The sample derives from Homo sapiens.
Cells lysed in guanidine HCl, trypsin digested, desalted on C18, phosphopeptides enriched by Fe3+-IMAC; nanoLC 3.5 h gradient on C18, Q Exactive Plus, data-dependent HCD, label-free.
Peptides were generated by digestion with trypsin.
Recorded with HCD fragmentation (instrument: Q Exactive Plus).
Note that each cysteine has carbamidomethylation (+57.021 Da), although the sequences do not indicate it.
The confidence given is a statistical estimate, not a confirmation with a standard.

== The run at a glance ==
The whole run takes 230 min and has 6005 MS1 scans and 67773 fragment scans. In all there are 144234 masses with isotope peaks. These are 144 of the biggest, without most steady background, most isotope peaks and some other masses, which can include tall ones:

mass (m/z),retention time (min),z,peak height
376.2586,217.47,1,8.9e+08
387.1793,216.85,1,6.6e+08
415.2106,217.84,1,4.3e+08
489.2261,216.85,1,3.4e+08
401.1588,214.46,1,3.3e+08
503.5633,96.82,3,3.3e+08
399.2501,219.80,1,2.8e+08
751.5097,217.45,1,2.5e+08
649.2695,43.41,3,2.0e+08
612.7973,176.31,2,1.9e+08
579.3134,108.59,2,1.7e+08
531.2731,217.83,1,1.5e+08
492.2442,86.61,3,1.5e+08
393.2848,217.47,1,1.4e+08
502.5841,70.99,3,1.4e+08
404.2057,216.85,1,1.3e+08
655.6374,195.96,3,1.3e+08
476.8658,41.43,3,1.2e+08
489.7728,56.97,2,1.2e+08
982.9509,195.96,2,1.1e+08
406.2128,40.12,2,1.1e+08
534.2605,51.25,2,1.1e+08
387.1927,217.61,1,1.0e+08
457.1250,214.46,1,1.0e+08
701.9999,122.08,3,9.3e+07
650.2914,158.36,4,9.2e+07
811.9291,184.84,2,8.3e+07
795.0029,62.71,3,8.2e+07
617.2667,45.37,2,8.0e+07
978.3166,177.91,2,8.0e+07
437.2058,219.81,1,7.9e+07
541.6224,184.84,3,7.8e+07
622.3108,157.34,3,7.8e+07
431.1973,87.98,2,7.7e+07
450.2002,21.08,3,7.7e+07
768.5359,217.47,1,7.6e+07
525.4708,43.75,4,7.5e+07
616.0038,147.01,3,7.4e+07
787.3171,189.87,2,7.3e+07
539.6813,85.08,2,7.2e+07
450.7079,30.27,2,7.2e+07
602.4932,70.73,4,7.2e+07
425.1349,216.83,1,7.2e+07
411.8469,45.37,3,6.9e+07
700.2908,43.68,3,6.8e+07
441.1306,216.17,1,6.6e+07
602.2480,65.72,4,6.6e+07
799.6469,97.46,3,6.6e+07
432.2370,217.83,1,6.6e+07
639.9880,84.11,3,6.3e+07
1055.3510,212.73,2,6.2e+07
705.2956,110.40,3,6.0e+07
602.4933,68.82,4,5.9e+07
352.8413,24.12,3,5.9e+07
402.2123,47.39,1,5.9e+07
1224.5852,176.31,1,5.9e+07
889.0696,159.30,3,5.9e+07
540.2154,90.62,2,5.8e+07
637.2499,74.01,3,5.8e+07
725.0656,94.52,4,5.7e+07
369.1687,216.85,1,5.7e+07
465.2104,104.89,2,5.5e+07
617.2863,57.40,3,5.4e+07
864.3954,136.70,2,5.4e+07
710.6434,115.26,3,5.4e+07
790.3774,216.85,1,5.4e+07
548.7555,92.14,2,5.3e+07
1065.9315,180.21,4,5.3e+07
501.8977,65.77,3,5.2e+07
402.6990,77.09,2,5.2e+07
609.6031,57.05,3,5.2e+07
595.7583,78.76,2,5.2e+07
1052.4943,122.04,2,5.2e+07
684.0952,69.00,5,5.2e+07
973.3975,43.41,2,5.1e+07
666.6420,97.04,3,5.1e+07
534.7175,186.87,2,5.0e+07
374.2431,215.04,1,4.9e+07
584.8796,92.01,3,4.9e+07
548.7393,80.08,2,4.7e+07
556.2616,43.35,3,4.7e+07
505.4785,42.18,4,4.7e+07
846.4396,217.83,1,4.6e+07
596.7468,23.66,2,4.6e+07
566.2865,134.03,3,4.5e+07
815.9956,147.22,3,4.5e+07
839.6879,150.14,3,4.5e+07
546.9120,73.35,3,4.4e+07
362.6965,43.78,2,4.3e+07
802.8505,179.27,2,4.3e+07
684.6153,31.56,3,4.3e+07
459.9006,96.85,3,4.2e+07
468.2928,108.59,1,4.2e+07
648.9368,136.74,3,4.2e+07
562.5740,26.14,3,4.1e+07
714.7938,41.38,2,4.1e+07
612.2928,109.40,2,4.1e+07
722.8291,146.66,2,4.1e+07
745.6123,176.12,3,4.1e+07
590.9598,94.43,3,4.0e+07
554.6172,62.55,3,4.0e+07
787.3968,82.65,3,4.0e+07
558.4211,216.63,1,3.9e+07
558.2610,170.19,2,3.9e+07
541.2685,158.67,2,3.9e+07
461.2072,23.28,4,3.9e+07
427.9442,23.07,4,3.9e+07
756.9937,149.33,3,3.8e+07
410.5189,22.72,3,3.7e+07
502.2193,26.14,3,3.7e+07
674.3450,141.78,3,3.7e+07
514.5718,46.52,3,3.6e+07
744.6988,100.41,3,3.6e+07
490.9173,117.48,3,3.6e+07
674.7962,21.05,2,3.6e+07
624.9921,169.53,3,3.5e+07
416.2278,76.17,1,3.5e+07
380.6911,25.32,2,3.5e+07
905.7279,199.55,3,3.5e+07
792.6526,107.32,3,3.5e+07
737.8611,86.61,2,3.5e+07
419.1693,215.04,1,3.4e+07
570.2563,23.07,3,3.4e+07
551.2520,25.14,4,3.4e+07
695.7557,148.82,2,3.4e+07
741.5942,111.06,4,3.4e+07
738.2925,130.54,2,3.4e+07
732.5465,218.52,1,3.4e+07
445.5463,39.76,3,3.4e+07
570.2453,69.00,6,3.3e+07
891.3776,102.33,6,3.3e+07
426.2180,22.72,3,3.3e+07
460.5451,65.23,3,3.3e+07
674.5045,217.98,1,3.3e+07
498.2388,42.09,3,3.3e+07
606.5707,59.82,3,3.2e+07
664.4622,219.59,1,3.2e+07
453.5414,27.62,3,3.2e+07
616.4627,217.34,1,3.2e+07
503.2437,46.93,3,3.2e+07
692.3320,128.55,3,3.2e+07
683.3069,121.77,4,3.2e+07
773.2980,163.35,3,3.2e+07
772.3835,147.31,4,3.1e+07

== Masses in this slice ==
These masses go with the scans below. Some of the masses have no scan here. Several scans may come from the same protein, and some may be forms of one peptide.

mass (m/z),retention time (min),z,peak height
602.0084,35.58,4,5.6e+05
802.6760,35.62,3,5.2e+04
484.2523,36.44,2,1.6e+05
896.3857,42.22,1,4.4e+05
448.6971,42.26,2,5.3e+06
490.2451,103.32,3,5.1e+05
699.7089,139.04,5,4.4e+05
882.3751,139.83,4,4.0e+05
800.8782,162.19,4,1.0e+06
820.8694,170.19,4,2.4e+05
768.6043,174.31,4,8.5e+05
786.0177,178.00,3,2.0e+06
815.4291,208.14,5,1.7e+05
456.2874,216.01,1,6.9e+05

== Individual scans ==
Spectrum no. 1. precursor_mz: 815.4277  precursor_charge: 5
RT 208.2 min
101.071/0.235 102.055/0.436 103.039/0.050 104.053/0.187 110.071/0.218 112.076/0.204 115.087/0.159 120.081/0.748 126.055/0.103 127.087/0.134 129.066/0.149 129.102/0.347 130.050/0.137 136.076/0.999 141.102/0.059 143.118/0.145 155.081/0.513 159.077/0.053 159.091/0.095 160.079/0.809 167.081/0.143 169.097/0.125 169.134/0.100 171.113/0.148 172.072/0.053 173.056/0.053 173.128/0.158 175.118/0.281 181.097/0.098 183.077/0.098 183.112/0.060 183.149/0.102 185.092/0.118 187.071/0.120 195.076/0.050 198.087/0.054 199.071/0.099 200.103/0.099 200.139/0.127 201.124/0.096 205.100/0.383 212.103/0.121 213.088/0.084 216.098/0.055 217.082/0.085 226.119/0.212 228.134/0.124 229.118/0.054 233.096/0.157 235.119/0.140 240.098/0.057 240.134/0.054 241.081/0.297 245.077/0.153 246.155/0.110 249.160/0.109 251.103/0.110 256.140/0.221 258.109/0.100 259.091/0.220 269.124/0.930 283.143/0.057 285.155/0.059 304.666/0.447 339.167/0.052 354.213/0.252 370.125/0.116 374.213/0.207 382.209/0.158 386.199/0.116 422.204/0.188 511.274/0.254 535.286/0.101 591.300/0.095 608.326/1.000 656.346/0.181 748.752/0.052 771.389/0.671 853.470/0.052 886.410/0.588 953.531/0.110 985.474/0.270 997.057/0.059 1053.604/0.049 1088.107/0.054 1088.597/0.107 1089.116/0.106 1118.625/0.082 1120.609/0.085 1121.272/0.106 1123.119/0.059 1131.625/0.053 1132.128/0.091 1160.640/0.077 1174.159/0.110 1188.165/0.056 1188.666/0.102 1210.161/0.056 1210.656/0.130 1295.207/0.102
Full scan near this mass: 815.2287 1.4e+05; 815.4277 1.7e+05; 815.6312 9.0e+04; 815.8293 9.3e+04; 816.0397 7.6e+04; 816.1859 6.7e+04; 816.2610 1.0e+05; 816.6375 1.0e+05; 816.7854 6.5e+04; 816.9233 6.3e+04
Candidate: MTPGNLGIVFGPTLLRPRPTEATVSLSS[Phospho]LVDYPHQAR selected as M+2
Estimated confidence: speculative, 35%
Other candidates: MTPGNLGIVFGPTLLRPRPTEATVSLS[Phospho]SLVDYPHQAR selected as M+2 [speculative, 30%]; MTPGNLGIVFGPTLLRPRPTEATVS[Phospho]LSSLVDYPHQAR selected as M+2 [speculative, 15%]
The doubt is over which residue is modified.
Source protein: Rho GTPase-activating protein 45 (ARHGAP45, Q92619)
Fragments explained for the leading candidate: 101.07 Imm-Q | 102.06 Imm-E | 104.05 Imm-M | 110.07 Imm-H | 120.08 Imm-F | 136.08 Imm-Y | 175.12 y1 | 205.10 a2 | 233.10 b2 | 246.16 y2 | 256.14 y4^2+ | 269.12 internal-PGN | 285.16 internal-GNL | 304.67 y5^2+ | 374.21 y3 | 382.21 internal-PGNL | 386.20 y6^2+ | 511.27 y4 | 591.30 y5-NH3 | 608.33 y5 | 771.39 y6 | 886.41 y7 | 985.47 y8 | 1210.66 b23^2+ | 1295.21 b25-NH3^2+

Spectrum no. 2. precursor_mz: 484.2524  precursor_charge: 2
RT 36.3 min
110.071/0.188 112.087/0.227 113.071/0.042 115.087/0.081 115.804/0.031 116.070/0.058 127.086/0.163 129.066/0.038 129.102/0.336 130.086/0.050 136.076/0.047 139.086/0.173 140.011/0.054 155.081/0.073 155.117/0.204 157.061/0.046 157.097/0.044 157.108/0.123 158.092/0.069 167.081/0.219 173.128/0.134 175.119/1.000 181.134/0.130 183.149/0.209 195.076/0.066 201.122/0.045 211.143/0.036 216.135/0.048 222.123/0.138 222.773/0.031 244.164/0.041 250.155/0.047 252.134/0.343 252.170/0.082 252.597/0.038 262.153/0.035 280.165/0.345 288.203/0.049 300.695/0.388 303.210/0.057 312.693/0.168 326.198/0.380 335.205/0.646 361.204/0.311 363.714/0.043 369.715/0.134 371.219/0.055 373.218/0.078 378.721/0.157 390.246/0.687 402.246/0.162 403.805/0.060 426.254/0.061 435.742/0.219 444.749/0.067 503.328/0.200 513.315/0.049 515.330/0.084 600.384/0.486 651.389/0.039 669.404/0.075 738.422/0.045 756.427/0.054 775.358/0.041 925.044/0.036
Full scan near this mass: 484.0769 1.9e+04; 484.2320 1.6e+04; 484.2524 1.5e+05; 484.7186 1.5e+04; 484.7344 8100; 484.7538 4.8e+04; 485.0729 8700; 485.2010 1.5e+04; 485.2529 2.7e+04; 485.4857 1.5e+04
Candidate: LSS[Phospho]PISKR
Estimated confidence: firm, 99%
Source protein: BRCA1-associated RING domain protein 1 (BARD1, Q99728)
Peaks accounted for: 112.09 Imm-R-NH3 | 157.11 y1-H2O | 158.09 y1-NH3 | 173.13 a2 | 175.12 y1 | 183.15 internal-PI-CO | 201.12 b2 | 211.14 internal-PI | 216.14 internal-SK | 252.17 y4^2+ | 300.70 y5^2+ | 303.21 y2 | 335.21 y6-H3PO4^2+ | 373.22 y3-NH3 | 378.72 y7-H3PO4^2+ | 390.25 y3 | 503.33 y4 | 600.38 y5 | 669.40 y6-H3PO4 | 756.43 y7-H3PO4

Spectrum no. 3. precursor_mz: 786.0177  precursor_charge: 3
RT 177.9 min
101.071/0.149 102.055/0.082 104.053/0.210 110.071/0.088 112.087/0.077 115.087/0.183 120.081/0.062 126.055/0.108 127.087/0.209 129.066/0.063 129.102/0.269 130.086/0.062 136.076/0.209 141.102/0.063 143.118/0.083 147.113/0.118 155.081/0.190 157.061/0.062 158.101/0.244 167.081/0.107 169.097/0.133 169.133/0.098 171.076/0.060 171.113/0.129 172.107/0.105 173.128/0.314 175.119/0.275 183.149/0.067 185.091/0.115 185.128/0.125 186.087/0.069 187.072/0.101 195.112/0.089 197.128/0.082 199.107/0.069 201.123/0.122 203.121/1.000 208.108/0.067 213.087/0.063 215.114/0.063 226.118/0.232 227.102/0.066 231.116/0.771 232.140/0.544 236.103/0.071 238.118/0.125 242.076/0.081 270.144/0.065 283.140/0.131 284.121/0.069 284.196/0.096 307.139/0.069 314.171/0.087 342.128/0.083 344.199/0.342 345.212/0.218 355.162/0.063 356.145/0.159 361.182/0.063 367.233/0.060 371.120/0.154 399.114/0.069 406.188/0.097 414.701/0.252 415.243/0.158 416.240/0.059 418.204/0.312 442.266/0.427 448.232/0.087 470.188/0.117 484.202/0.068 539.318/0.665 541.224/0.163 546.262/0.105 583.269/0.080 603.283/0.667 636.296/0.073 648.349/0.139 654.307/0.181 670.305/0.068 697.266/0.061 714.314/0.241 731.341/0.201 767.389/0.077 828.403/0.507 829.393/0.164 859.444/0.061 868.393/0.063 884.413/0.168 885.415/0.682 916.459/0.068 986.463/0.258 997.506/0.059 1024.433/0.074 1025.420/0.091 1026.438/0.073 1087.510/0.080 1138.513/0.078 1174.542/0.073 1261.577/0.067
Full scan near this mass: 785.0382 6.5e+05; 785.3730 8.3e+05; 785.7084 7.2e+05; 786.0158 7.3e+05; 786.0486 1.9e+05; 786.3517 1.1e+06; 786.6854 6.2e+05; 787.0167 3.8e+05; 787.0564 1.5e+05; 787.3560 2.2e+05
Candidate: MVLAVS[Phospho]DGELSSTTGPQGQGEGR
Estimated confidence: good, 85%
Source protein: Regulator of G-protein signaling 14 (RGS14, O43566)
Peaks accounted for: 101.07 Imm-Q | 102.06 Imm-E | 104.05 Imm-M | 112.09 Imm-R-NH3 | 127.09 internal-GP-CO | 143.12 internal-AV-CO | 155.08 internal-GP | 171.11 internal-AV | 173.13 internal-LS-CO | 175.12 y1 | 185.13 internal-LA | 186.09 internal-QG | 187.07 internal-GE | 201.12 internal-LS | 203.12 a2 | 215.11 y2-NH3 | 226.12 internal-PQ | 231.12 b2 | 232.14 y2 | 283.14 internal-GPQ | 284.20 internal-VLA | 344.20 b3 | 361.18 y3 | 406.19 y8-NH3^2+ | 414.70 y8^2+ | 418.20 y4 | 546.26 y5 | 603.28 y6 | 714.31 y7-NH3 | 731.34 y7 | 868.39 y9-NH3 | 884.41 b9-H3PO4 | 885.42 y9 | 986.46 y10 | 997.51 b10-H3PO4 | 1087.51 y11 | 1174.54 y12 | 1261.58 y13

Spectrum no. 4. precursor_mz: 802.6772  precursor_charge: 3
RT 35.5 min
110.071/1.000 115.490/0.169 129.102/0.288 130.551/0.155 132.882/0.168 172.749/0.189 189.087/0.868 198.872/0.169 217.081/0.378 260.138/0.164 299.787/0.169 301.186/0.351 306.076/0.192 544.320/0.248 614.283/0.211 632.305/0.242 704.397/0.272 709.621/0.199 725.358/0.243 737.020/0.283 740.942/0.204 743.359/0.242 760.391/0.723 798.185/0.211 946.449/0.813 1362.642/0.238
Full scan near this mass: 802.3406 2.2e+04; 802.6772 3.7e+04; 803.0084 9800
Candidate: SESHRKS[Phospho]LGS[Phospho]TEGESESRPGK selected as M+1
Estimated confidence: speculative, 35%
Other candidates: SES[Phospho]HRKS[Phospho]LGSTEGESESRPGK selected as M+1 [speculative, 15%]; SES[Phospho]HRKSLGS[Phospho]TEGESESRPGK selected as M+1 [speculative, 15%]; SESHRKS[Phospho]LGST[Phospho]EGESESRPGK selected as M+1 [speculative, 10%]
The doubt is over which residue is modified.
Source protein: Regulator of G-protein signaling 14 (RGS14, O43566), if the peptide is right
Fragments explained for the leading candidate: 110.07 Imm-H | 129.10 y1-H2O | 189.09 a2 | 217.08 b2 | 301.19 y3 | 544.32 y5 | 725.36 b6 | 743.36 y7-NH3 | 760.39 y7 | 946.45 y9

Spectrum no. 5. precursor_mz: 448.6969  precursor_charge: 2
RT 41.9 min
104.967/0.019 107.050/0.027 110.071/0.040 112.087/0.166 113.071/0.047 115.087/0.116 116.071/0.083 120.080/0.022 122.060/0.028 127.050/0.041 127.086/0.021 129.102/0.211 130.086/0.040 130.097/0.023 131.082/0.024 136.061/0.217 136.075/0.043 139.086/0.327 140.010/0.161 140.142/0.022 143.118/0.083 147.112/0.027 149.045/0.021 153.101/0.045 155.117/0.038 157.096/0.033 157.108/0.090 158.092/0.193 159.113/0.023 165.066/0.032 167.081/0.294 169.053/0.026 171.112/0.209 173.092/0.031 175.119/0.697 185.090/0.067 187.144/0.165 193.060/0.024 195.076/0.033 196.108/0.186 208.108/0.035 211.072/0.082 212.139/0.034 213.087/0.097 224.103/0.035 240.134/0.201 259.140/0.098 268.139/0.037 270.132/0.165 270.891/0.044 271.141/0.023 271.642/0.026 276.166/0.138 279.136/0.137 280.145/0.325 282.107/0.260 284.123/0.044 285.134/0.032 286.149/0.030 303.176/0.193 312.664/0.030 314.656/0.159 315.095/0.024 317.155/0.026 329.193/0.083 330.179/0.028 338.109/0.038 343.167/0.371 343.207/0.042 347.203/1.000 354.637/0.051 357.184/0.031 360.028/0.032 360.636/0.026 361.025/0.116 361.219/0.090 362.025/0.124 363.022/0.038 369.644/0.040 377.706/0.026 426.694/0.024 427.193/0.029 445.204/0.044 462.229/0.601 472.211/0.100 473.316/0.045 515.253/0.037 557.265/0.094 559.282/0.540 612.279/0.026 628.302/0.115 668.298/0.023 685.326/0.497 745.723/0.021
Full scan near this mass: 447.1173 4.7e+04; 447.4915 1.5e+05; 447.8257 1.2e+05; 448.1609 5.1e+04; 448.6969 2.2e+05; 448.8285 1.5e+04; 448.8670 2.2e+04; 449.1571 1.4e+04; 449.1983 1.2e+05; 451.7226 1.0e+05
Candidate: LGS[Phospho]PDATR
Estimated confidence: firm, 99%
Source protein: Regulator of G-protein signaling 14 (RGS14, O43566)
Peaks accounted for: 112.09 Imm-R-NH3 | 143.12 a2 | 153.10 b2-H2O | 157.11 y1-H2O | 158.09 y1-NH3 | 171.11 b2 | 173.09 internal-AT | 175.12 y1 | 185.09 internal-PD-CO | 213.09 internal-PD | 240.13 b3-H3PO4 | 259.14 y2-NH3 | 271.14 y5-H2O^2+ | 276.17 y2 | 280.15 y5^2+ | 284.12 internal-PDA | 314.66 y6-H3PO4^2+ | 329.19 y3-H2O | 330.18 y3-NH3 | 338.11 b3 | 343.17 y7-H3PO4^2+ | 347.20 y3 | 354.64 y6-H2O^2+ | 445.20 y4-NH3 | 462.23 y4 | 559.28 y5 | 628.30 y6-H3PO4 | 685.33 y7-H3PO4

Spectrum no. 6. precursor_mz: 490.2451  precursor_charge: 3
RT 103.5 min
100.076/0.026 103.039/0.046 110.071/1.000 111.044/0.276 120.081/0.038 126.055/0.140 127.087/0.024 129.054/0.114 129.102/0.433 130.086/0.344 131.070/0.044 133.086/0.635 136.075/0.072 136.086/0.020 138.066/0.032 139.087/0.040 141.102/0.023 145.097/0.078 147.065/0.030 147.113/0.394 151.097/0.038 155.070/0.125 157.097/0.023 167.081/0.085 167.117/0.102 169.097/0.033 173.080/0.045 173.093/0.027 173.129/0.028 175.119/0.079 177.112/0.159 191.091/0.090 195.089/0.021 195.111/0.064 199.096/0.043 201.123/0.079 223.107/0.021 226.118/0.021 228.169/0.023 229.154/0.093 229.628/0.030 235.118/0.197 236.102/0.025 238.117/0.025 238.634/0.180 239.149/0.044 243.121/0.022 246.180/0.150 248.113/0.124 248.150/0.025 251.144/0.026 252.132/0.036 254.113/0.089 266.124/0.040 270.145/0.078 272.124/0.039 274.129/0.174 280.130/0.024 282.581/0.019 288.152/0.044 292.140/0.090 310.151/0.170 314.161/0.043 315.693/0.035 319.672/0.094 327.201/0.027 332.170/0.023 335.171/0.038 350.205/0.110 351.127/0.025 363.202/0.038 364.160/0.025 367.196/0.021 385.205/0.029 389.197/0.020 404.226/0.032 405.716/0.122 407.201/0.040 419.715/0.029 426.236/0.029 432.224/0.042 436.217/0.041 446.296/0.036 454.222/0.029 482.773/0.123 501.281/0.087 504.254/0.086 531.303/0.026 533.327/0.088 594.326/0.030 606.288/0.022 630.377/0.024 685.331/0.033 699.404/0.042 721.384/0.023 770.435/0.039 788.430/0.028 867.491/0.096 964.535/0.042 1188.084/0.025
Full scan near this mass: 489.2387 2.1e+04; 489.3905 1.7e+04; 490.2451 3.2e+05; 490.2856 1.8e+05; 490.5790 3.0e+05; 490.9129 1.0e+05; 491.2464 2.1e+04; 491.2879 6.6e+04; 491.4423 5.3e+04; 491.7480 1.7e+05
Candidate: ATHPPPAS[Phospho]PSSLVK
Estimated confidence: firm, 99%
Source protein: Regulator of G-protein signaling 14 (RGS14, O43566)
Peaks accounted for: 110.07 Imm-H | 129.10 y1-H2O | 130.09 y1-NH3 | 145.10 a2 | 147.11 y1 | 173.09 b2 | 228.17 y2-H2O | 229.15 y2-NH3 | 246.18 y2 | 254.11 internal-PSS-H2O | 270.15 internal-SSL-H2O | 272.12 internal-PSS | 288.15 internal-SSL | 292.14 b3-H2O | 310.15 b3 | 315.69 y6^2+ | 332.17 internal-HPP | 350.21 y7-H3PO4^2+ | 363.20 internal-PPPA | 385.21 internal-PSSL | 389.20 b4-H2O | 407.20 b4 | 419.72 b9-H3PO4^2+ | 446.30 y4 | 482.77 y10-H3PO4^2+ | 504.25 b5 | 531.30 y11-H3PO4^2+ | 533.33 y5 | 630.38 y6 | 699.40 y7-H3PO4 | 770.44 y8-H3PO4 | 867.49 y9-H3PO4 | 964.54 y10-H3PO4

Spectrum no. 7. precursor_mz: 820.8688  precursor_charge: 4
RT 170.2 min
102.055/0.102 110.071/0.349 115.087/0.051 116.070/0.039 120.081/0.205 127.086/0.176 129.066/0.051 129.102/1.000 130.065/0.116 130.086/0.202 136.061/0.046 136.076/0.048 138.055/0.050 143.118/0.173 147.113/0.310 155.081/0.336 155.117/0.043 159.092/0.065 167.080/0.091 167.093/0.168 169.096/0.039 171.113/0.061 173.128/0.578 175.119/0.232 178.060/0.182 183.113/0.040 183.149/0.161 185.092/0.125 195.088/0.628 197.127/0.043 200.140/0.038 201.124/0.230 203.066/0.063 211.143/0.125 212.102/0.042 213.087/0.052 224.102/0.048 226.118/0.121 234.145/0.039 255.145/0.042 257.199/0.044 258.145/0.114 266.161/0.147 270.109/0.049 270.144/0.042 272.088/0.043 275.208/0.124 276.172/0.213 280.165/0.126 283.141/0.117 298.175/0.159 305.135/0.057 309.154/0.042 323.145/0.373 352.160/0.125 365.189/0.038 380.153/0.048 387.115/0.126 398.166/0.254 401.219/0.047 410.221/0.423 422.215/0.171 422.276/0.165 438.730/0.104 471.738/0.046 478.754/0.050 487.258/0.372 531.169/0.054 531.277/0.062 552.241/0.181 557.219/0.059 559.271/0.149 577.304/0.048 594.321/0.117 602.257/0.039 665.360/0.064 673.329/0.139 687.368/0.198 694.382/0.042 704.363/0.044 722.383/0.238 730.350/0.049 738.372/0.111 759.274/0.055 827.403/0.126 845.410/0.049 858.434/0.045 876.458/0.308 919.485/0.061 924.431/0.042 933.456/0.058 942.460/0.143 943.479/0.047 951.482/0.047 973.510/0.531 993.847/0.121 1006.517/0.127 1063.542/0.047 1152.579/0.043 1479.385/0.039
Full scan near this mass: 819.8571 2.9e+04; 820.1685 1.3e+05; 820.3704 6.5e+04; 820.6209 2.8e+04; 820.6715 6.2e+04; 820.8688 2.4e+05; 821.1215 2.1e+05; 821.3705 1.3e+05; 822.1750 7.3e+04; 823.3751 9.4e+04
Candidate: GHQVHKS[Phospho]WPLSIS[Phospho]DSDSGLDPGPGAGDFKK selected as M+1
Estimated confidence: speculative, 35%
Other candidates: GHQVHKS[Phospho]WPLS[Phospho]ISDSDSGLDPGPGAGDFKK selected as M+1 [speculative, 35%]; GHQVHKS[Phospho]WPLSISDS[Phospho]DSGLDPGPGAGDFKK selected as M+1 [speculative, 15%]
The doubt is over which residue is modified.
Source protein: Rho GTPase-activating protein 45 (ARHGAP45, Q92619)
Fragments explained for the leading candidate: 110.07 Imm-H | 120.08 Imm-F | 127.09 internal-PG-CO | 129.07 internal-GA | 129.10 y1-H2O | 130.09 y1-NH3 | 143.12 internal-GL-CO | 147.11 y1 | 155.08 internal-PG | 159.09 Imm-W | 167.09 a2 | 171.11 internal-GL | 173.13 internal-LS-CO | 183.11 internal-LS-H2O | 183.15 internal-PL-CO | 185.09 internal-DP-CO | 195.09 b2 | 201.12 internal-LS | 203.07 internal-DS | 211.14 internal-PL | 212.10 internal-GPG | 213.09 internal-DP | 226.12 internal-PGA | 257.20 y2-H2O | 258.15 internal-SGL | 266.16 internal-HK | 270.11 internal-DPG | 275.21 y2 | 276.17 internal-FK | 280.17 internal-PLS-H2O | 283.14 internal-GPGA | 298.18 internal-PLS | 305.14 b3-H2O | 309.15 internal-PGPG | 323.15 b3 | 398.17 internal-PGAGD | 410.22 y8^2+ | 422.22 b4 | 422.28 y3 | 438.73 y9^2+ | 471.74 b8-H3PO4^2+ | 487.26 y10^2+ | 531.28 a5 | 559.27 b5 | 577.30 y5-NH3 | 594.32 y5 | 665.36 y6 | 687.37 b6 | 722.38 y7 | 876.46 y9 | 942.46 b8-H3PO4 | 973.51 y10

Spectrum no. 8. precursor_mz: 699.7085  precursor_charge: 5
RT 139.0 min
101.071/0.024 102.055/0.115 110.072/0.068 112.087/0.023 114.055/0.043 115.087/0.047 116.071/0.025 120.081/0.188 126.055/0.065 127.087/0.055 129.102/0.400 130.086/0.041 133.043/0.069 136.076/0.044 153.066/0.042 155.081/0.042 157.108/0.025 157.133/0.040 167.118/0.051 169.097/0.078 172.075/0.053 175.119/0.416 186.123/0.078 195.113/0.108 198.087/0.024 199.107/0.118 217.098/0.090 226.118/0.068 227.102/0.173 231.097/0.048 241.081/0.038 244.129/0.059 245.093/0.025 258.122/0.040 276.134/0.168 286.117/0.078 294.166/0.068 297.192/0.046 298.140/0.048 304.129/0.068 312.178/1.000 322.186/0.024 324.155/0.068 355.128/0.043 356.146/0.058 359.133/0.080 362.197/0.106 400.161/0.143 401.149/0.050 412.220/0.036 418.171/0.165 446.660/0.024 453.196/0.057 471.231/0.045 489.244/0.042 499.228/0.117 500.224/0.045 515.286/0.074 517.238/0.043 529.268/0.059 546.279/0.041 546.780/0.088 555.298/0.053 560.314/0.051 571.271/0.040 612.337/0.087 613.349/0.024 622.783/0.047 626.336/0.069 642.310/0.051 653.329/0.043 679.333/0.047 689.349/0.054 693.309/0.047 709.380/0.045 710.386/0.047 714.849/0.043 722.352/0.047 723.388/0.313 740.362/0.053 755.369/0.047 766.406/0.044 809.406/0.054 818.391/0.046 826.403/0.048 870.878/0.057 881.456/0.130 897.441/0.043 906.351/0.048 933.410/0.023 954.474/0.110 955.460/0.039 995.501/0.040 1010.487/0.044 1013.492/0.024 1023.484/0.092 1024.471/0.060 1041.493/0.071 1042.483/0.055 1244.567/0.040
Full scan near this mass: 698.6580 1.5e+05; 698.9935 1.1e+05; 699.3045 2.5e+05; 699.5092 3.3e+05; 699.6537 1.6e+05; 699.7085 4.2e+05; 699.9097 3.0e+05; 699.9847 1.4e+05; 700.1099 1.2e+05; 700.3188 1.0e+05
Candidate: SS[Phospho]FNVSDVARPEAAGSPPEEGGCTEGTPAKDHR selected as M+2
Estimated confidence: tentative, 45%
Other candidates: S[Phospho]SFNVSDVARPEAAGSPPEEGGCTEGTPAKDHR selected as M+2 [speculative, 25%]; SSFNVSDVARPEAAGS[Phospho]PPEEGGCTEGTPAKDHR selected as M+2 [speculative, 15%]
The doubt is over which residue is modified.
Source protein: Rho GTPase-activating protein 45 (ARHGAP45, Q92619)
Fragments explained for the leading candidate: 102.06 Imm-E | 110.07 Imm-H | 112.09 Imm-R-NH3 | 120.08 Imm-F | 133.04 Imm-C(cam) | 157.11 y1-H2O | 175.12 y1 | 294.17 y2-H2O | 297.19 internal-PAK | 298.14 internal-PEA | 304.13 b3-H3PO4 | 312.18 y2 | 324.16 internal-PPE | 356.15 internal-PEE | 362.20 y6^2+ | 412.22 internal-PAKD | 418.17 b4-H3PO4 | 453.20 internal-PPEE | 517.24 b5-H3PO4 | 555.30 y4 | 626.34 y5 | 693.31 y13^2+ | 723.39 y6 | 870.88 y16^2+ | 881.46 y8 | 1010.49 y9 | 1244.57 y24-H2O^2+

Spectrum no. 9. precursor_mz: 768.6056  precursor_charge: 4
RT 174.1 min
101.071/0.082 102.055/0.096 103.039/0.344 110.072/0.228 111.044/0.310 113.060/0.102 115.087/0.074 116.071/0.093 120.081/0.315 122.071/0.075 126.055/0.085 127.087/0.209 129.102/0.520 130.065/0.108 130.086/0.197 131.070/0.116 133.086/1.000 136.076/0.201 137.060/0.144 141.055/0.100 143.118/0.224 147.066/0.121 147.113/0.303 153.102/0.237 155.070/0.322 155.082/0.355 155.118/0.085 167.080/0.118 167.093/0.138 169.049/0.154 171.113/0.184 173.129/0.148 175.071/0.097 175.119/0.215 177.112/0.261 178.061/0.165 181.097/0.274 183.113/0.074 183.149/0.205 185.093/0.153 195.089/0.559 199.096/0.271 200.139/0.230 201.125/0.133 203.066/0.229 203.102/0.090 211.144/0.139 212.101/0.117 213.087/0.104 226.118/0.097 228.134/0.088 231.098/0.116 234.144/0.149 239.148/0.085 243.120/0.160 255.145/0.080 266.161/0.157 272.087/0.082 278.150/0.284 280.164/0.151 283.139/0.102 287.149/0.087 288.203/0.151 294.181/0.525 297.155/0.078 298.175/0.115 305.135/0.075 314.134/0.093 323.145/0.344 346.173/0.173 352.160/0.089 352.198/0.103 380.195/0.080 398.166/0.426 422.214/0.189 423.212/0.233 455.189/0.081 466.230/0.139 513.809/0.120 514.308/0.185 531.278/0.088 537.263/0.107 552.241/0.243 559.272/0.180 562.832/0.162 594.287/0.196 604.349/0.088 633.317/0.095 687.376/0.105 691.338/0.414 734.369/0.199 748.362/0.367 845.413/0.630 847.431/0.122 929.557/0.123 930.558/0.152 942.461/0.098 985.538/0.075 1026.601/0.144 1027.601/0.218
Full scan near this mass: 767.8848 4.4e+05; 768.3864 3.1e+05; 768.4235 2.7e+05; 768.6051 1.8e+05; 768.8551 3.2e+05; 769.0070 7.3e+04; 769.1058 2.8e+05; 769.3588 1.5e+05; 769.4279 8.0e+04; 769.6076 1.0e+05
Candidate: GHQVHKS[Phospho]WPLSISDSDSGLDPGPGAGDFK
Estimated confidence: tentative, 45%
Other candidates: GHQVHKSWPLS[Phospho]ISDSDSGLDPGPGAGDFK [speculative, 20%]; GHQVHKSWPLSIS[Phospho]DSDSGLDPGPGAGDFK [speculative, 10%]; GHQVHKSWPLSISDSDS[Phospho]GLDPGPGAGDFK [speculative, 10%]
The doubt is over which residue is modified.
Source protein: Rho GTPase-activating protein 45 (ARHGAP45, Q92619)
Fragments explained for the leading candidate: 101.07 Imm-Q | 110.07 Imm-H | 120.08 Imm-F | 129.10 y1-H2O | 130.09 y1-NH3 | 147.11 y1 | 167.09 a2 | 195.09 b2 | 212.10 internal-GPG | 226.12 internal-PGA | 280.16 internal-PLS-H2O | 283.14 internal-GPGA | 294.18 y2 | 298.18 internal-PLS | 305.14 b3-H2O | 323.15 b3 | 346.17 y7^2+ | 380.20 internal-PGPGA | 398.17 internal-PGAGD | 422.21 b4 | 423.21 y9^2+ | 466.23 y4 | 531.28 a5 | 537.26 y5 | 559.27 b5 | 594.29 y6 | 691.34 y7 | 748.36 y8 | 845.41 y9 | 942.46 b8-H3PO4

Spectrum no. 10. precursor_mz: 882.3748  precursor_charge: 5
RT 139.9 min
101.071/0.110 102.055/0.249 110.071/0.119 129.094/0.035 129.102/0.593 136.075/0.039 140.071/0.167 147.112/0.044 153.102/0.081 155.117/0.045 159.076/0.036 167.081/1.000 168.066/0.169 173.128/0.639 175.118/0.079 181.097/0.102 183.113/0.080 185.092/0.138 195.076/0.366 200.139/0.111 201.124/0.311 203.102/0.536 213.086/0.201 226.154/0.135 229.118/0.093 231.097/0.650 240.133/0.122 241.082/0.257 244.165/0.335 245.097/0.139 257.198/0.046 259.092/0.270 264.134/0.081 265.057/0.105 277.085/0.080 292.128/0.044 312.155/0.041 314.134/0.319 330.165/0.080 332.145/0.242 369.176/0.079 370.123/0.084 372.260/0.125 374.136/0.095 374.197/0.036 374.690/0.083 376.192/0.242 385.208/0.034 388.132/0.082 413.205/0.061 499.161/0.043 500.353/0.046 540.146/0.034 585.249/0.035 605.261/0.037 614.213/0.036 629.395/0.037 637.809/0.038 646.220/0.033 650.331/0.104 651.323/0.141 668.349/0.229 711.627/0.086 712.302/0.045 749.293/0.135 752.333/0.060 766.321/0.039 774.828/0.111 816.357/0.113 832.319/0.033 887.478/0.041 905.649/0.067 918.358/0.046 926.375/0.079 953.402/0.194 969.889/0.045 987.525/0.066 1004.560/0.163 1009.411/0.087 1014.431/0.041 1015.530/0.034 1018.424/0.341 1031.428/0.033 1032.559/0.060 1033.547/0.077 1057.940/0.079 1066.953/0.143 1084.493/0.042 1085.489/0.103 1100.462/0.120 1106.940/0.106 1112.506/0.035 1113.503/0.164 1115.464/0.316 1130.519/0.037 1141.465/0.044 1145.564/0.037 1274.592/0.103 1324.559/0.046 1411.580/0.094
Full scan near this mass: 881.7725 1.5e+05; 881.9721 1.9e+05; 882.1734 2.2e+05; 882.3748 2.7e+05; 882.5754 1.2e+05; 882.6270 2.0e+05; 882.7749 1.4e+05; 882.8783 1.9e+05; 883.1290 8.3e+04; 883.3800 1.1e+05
Candidate: no confident match

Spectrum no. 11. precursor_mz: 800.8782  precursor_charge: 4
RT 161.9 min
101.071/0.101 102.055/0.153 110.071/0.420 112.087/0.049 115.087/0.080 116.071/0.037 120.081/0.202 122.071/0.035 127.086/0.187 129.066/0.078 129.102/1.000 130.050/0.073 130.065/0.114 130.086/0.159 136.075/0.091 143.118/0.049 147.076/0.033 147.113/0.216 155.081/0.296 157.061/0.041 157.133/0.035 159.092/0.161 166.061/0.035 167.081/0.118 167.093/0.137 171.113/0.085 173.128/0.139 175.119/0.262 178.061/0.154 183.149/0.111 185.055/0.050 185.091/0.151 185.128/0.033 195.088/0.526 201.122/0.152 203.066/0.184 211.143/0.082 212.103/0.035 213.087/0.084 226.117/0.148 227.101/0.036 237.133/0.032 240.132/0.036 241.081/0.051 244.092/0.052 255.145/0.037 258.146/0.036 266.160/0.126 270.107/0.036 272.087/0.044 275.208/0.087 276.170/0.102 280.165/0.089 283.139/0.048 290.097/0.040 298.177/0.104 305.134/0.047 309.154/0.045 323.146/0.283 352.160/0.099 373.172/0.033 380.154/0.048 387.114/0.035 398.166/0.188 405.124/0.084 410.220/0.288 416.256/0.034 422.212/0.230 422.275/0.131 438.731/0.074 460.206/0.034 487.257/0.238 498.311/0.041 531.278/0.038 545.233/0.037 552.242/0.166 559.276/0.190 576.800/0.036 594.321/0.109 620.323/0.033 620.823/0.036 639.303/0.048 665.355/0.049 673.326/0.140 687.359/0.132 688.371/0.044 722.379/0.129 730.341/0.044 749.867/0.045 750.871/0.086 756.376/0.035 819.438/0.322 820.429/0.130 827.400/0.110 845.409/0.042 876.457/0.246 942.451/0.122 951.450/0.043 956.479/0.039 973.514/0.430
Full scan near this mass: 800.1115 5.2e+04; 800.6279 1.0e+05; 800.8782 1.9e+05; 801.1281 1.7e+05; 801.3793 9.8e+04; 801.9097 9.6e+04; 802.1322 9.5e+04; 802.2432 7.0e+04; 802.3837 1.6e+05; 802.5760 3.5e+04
Candidate: GHQVHKS[Phospho]WPLSISDSDSGLDPGPGAGDFKK selected as M+1
Estimated confidence: fair, 75%
Other candidates: GHQVHKSWPLS[Phospho]ISDSDSGLDPGPGAGDFKK selected as M+1 [speculative, 15%]
The doubt is over which residue is modified.
Source protein: Rho GTPase-activating protein 45 (ARHGAP45, Q92619)
Fragments explained for the leading candidate: 101.07 Imm-Q | 110.07 Imm-H | 120.08 Imm-F | 127.09 internal-PG-CO | 129.07 internal-GA | 129.10 y1-H2O | 130.09 y1-NH3 | 143.12 internal-GL-CO | 147.11 y1 | 155.08 internal-PG | 159.09 Imm-W | 167.09 a2 | 171.11 internal-GL | 173.13 internal-LS-CO | 183.15 internal-PL-CO | 185.06 internal-SD-H2O | 185.09 internal-DP-CO | 195.09 b2 | 201.12 internal-LS | 203.07 internal-SD | 211.14 internal-PL | 212.10 internal-GPG | 213.09 internal-DP | 226.12 internal-PGA | 237.13 internal-VH | 240.13 internal-SGL-H2O | 244.09 internal-AGD | 258.15 internal-SGL | 266.16 internal-HK | 270.11 internal-DPG | 272.09 internal-SDS-H2O | 275.21 y2 | 276.17 internal-FK | 280.17 internal-PLS-H2O | 283.14 internal-GPGA | 290.10 internal-SDS | 298.18 internal-PLS | 305.13 b3-H2O | 309.15 internal-PGPG | 323.15 b3 | 373.17 internal-DSGL | 398.17 internal-PGAGD | 405.12 internal-SDSD | 410.22 y8^2+ | 422.21 b4 | 422.28 y3 | 438.73 y9^2+ | 487.26 y10^2+ | 531.28 a5 | 545.23 internal-PGAGDF | 559.28 b5 | 576.80 b10-H3PO4^2+ | 594.32 y5 | 620.32 b11-H3PO4^2+ | 620.82 y13-H2O^2+ | 665.36 y6 | 687.36 b6 | 722.38 y7 | 756.38 b7-H3PO4 | 819.44 y8 | 876.46 y9 | 942.45 b8-H3PO4 | 956.48 y10-NH3 | 973.51 y10

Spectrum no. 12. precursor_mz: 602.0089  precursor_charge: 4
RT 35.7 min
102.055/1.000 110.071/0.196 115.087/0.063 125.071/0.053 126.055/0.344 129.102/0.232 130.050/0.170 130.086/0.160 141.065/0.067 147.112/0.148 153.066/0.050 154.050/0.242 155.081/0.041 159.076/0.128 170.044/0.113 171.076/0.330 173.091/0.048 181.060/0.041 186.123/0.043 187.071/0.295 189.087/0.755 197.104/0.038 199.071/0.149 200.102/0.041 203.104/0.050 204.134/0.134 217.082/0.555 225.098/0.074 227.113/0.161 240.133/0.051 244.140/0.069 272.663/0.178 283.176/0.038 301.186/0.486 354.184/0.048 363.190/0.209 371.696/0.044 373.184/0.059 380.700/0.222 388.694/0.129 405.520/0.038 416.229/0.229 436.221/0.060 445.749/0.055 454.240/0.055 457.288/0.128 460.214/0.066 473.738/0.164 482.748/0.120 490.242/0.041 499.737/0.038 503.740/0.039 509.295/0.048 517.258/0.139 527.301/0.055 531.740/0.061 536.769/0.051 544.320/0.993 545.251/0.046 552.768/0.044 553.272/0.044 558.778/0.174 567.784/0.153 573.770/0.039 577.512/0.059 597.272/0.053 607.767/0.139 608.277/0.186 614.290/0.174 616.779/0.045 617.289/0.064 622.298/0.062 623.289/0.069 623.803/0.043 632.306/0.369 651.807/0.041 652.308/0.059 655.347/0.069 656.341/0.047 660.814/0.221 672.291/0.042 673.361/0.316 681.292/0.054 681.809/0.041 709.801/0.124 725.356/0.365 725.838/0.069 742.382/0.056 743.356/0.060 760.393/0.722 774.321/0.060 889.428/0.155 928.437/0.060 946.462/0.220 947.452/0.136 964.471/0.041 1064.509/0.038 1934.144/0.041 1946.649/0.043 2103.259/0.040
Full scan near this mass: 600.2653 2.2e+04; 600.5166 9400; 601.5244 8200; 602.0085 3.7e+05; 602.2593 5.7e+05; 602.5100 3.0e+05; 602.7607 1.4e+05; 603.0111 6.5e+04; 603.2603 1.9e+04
Candidate: SESHRKS[Phospho]LGS[Phospho]TEGESESRPGK
Estimated confidence: fair, 65%
Other candidates: SESHRKS[Phospho]LGST[Phospho]EGESESRPGK [speculative, 30%]
The doubt is over which residue is modified.
Source protein: Regulator of G-protein signaling 14 (RGS14, O43566)
Fragments explained for the leading candidate: 102.06 Imm-E | 110.07 Imm-H | 129.10 y1-H2O | 130.09 y1-NH3 | 147.11 y1 | 155.08 internal-PG | 159.08 internal-EG-CO | 186.12 y2-H2O | 187.07 internal-EG | 189.09 a2 | 197.10 internal-SH-CO | 199.07 b2-H2O | 204.13 y2 | 217.08 b2 | 225.10 internal-SH | 244.14 internal-SR | 272.66 y5^2+ | 283.18 y3-H2O | 301.19 y3 | 354.18 b6-H2O^2+ | 363.19 b6^2+ | 371.70 y7-H2O^2+ | 373.18 internal-ESR | 380.70 y7^2+ | 436.22 y8-H2O^2+ | 454.24 b8-H3PO4^2+ | 457.29 y4 | 460.21 internal-SESR | 482.75 b9-H3PO4^2+ | 509.30 internal-SHRK | 531.74 b9^2+ | 544.32 y5 | 577.51 precursor-H3PO4^4+ | 597.27 b5 | 616.78 b11-H3PO4^2+ | 623.29 y12-H3PO4^2+ | 655.35 y6-H2O | 656.34 y6-NH3 | 673.36 y6 | 681.29 b12-H3PO4^2+ | 709.80 b13-H3PO4^2+ | 742.38 y7-H2O | 760.39 y7 | 774.32 b14-H3PO4^2+ | 889.43 y8 | 946.46 y9

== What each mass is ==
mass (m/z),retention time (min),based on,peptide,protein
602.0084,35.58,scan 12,SESHRKS[Phospho]LGS[Phospho]TEGESESRPGK (site uncertain),RGS14
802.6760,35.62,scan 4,SESHRKS[Phospho]LGS[Phospho]TEGESESRPGK selected as M+1 (only a guess),"RGS14, if the peptide is right"
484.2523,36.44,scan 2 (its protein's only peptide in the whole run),LSS[Phospho]PISKR,BARD1 (rests on one peptide)
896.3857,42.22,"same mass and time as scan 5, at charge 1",LGS[Phospho]PDATR,RGS14
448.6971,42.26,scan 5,LGS[Phospho]PDATR,RGS14
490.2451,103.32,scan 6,ATHPPPAS[Phospho]PSSLVK,RGS14
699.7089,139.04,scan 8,SS[Phospho]FNVSDVARPEAAGSPPEEGGCTEGTPAKDHR selected as M+2 (site uncertain),ARHGAP45
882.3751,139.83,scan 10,unlabelled,-
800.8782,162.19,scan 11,GHQVHKS[Phospho]WPLSISDSDSGLDPGPGAGDFKK selected as M+1 (site uncertain),ARHGAP45
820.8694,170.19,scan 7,GHQVHKS[Phospho]WPLSIS[Phospho]DSDSGLDPGPGAGDFKK selected as M+1 (site uncertain),ARHGAP45
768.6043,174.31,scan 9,GHQVHKS[Phospho]WPLSISDSDSGLDPGPGAGDFK (site uncertain),ARHGAP45
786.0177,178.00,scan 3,MVLAVS[Phospho]DGELSSTTGPQGQGEGR,RGS14
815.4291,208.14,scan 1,MTPGNLGIVFGPTLLRPRPTEATVSLSS[Phospho]LVDYPHQAR selected as M+2 (site uncertain),ARHGAP45
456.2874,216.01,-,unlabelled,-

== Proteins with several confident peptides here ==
- Scans 1, 7, 8, 9 and 11: 4 peptides of Rho GTPase-activating protein 45 (ARHGAP45, Q92619). These scans cover residues 577-609, 613-642 and 925-961 of its 1136 residues.
- Scans 3, 5, 6 and 12: 4 peptides of Regulator of G-protein signaling 14 (RGS14, O43566). These scans cover residues 15-37, 201-208, 282-302 and 471-484 of its 566 residues. Scan 4 may belong here too.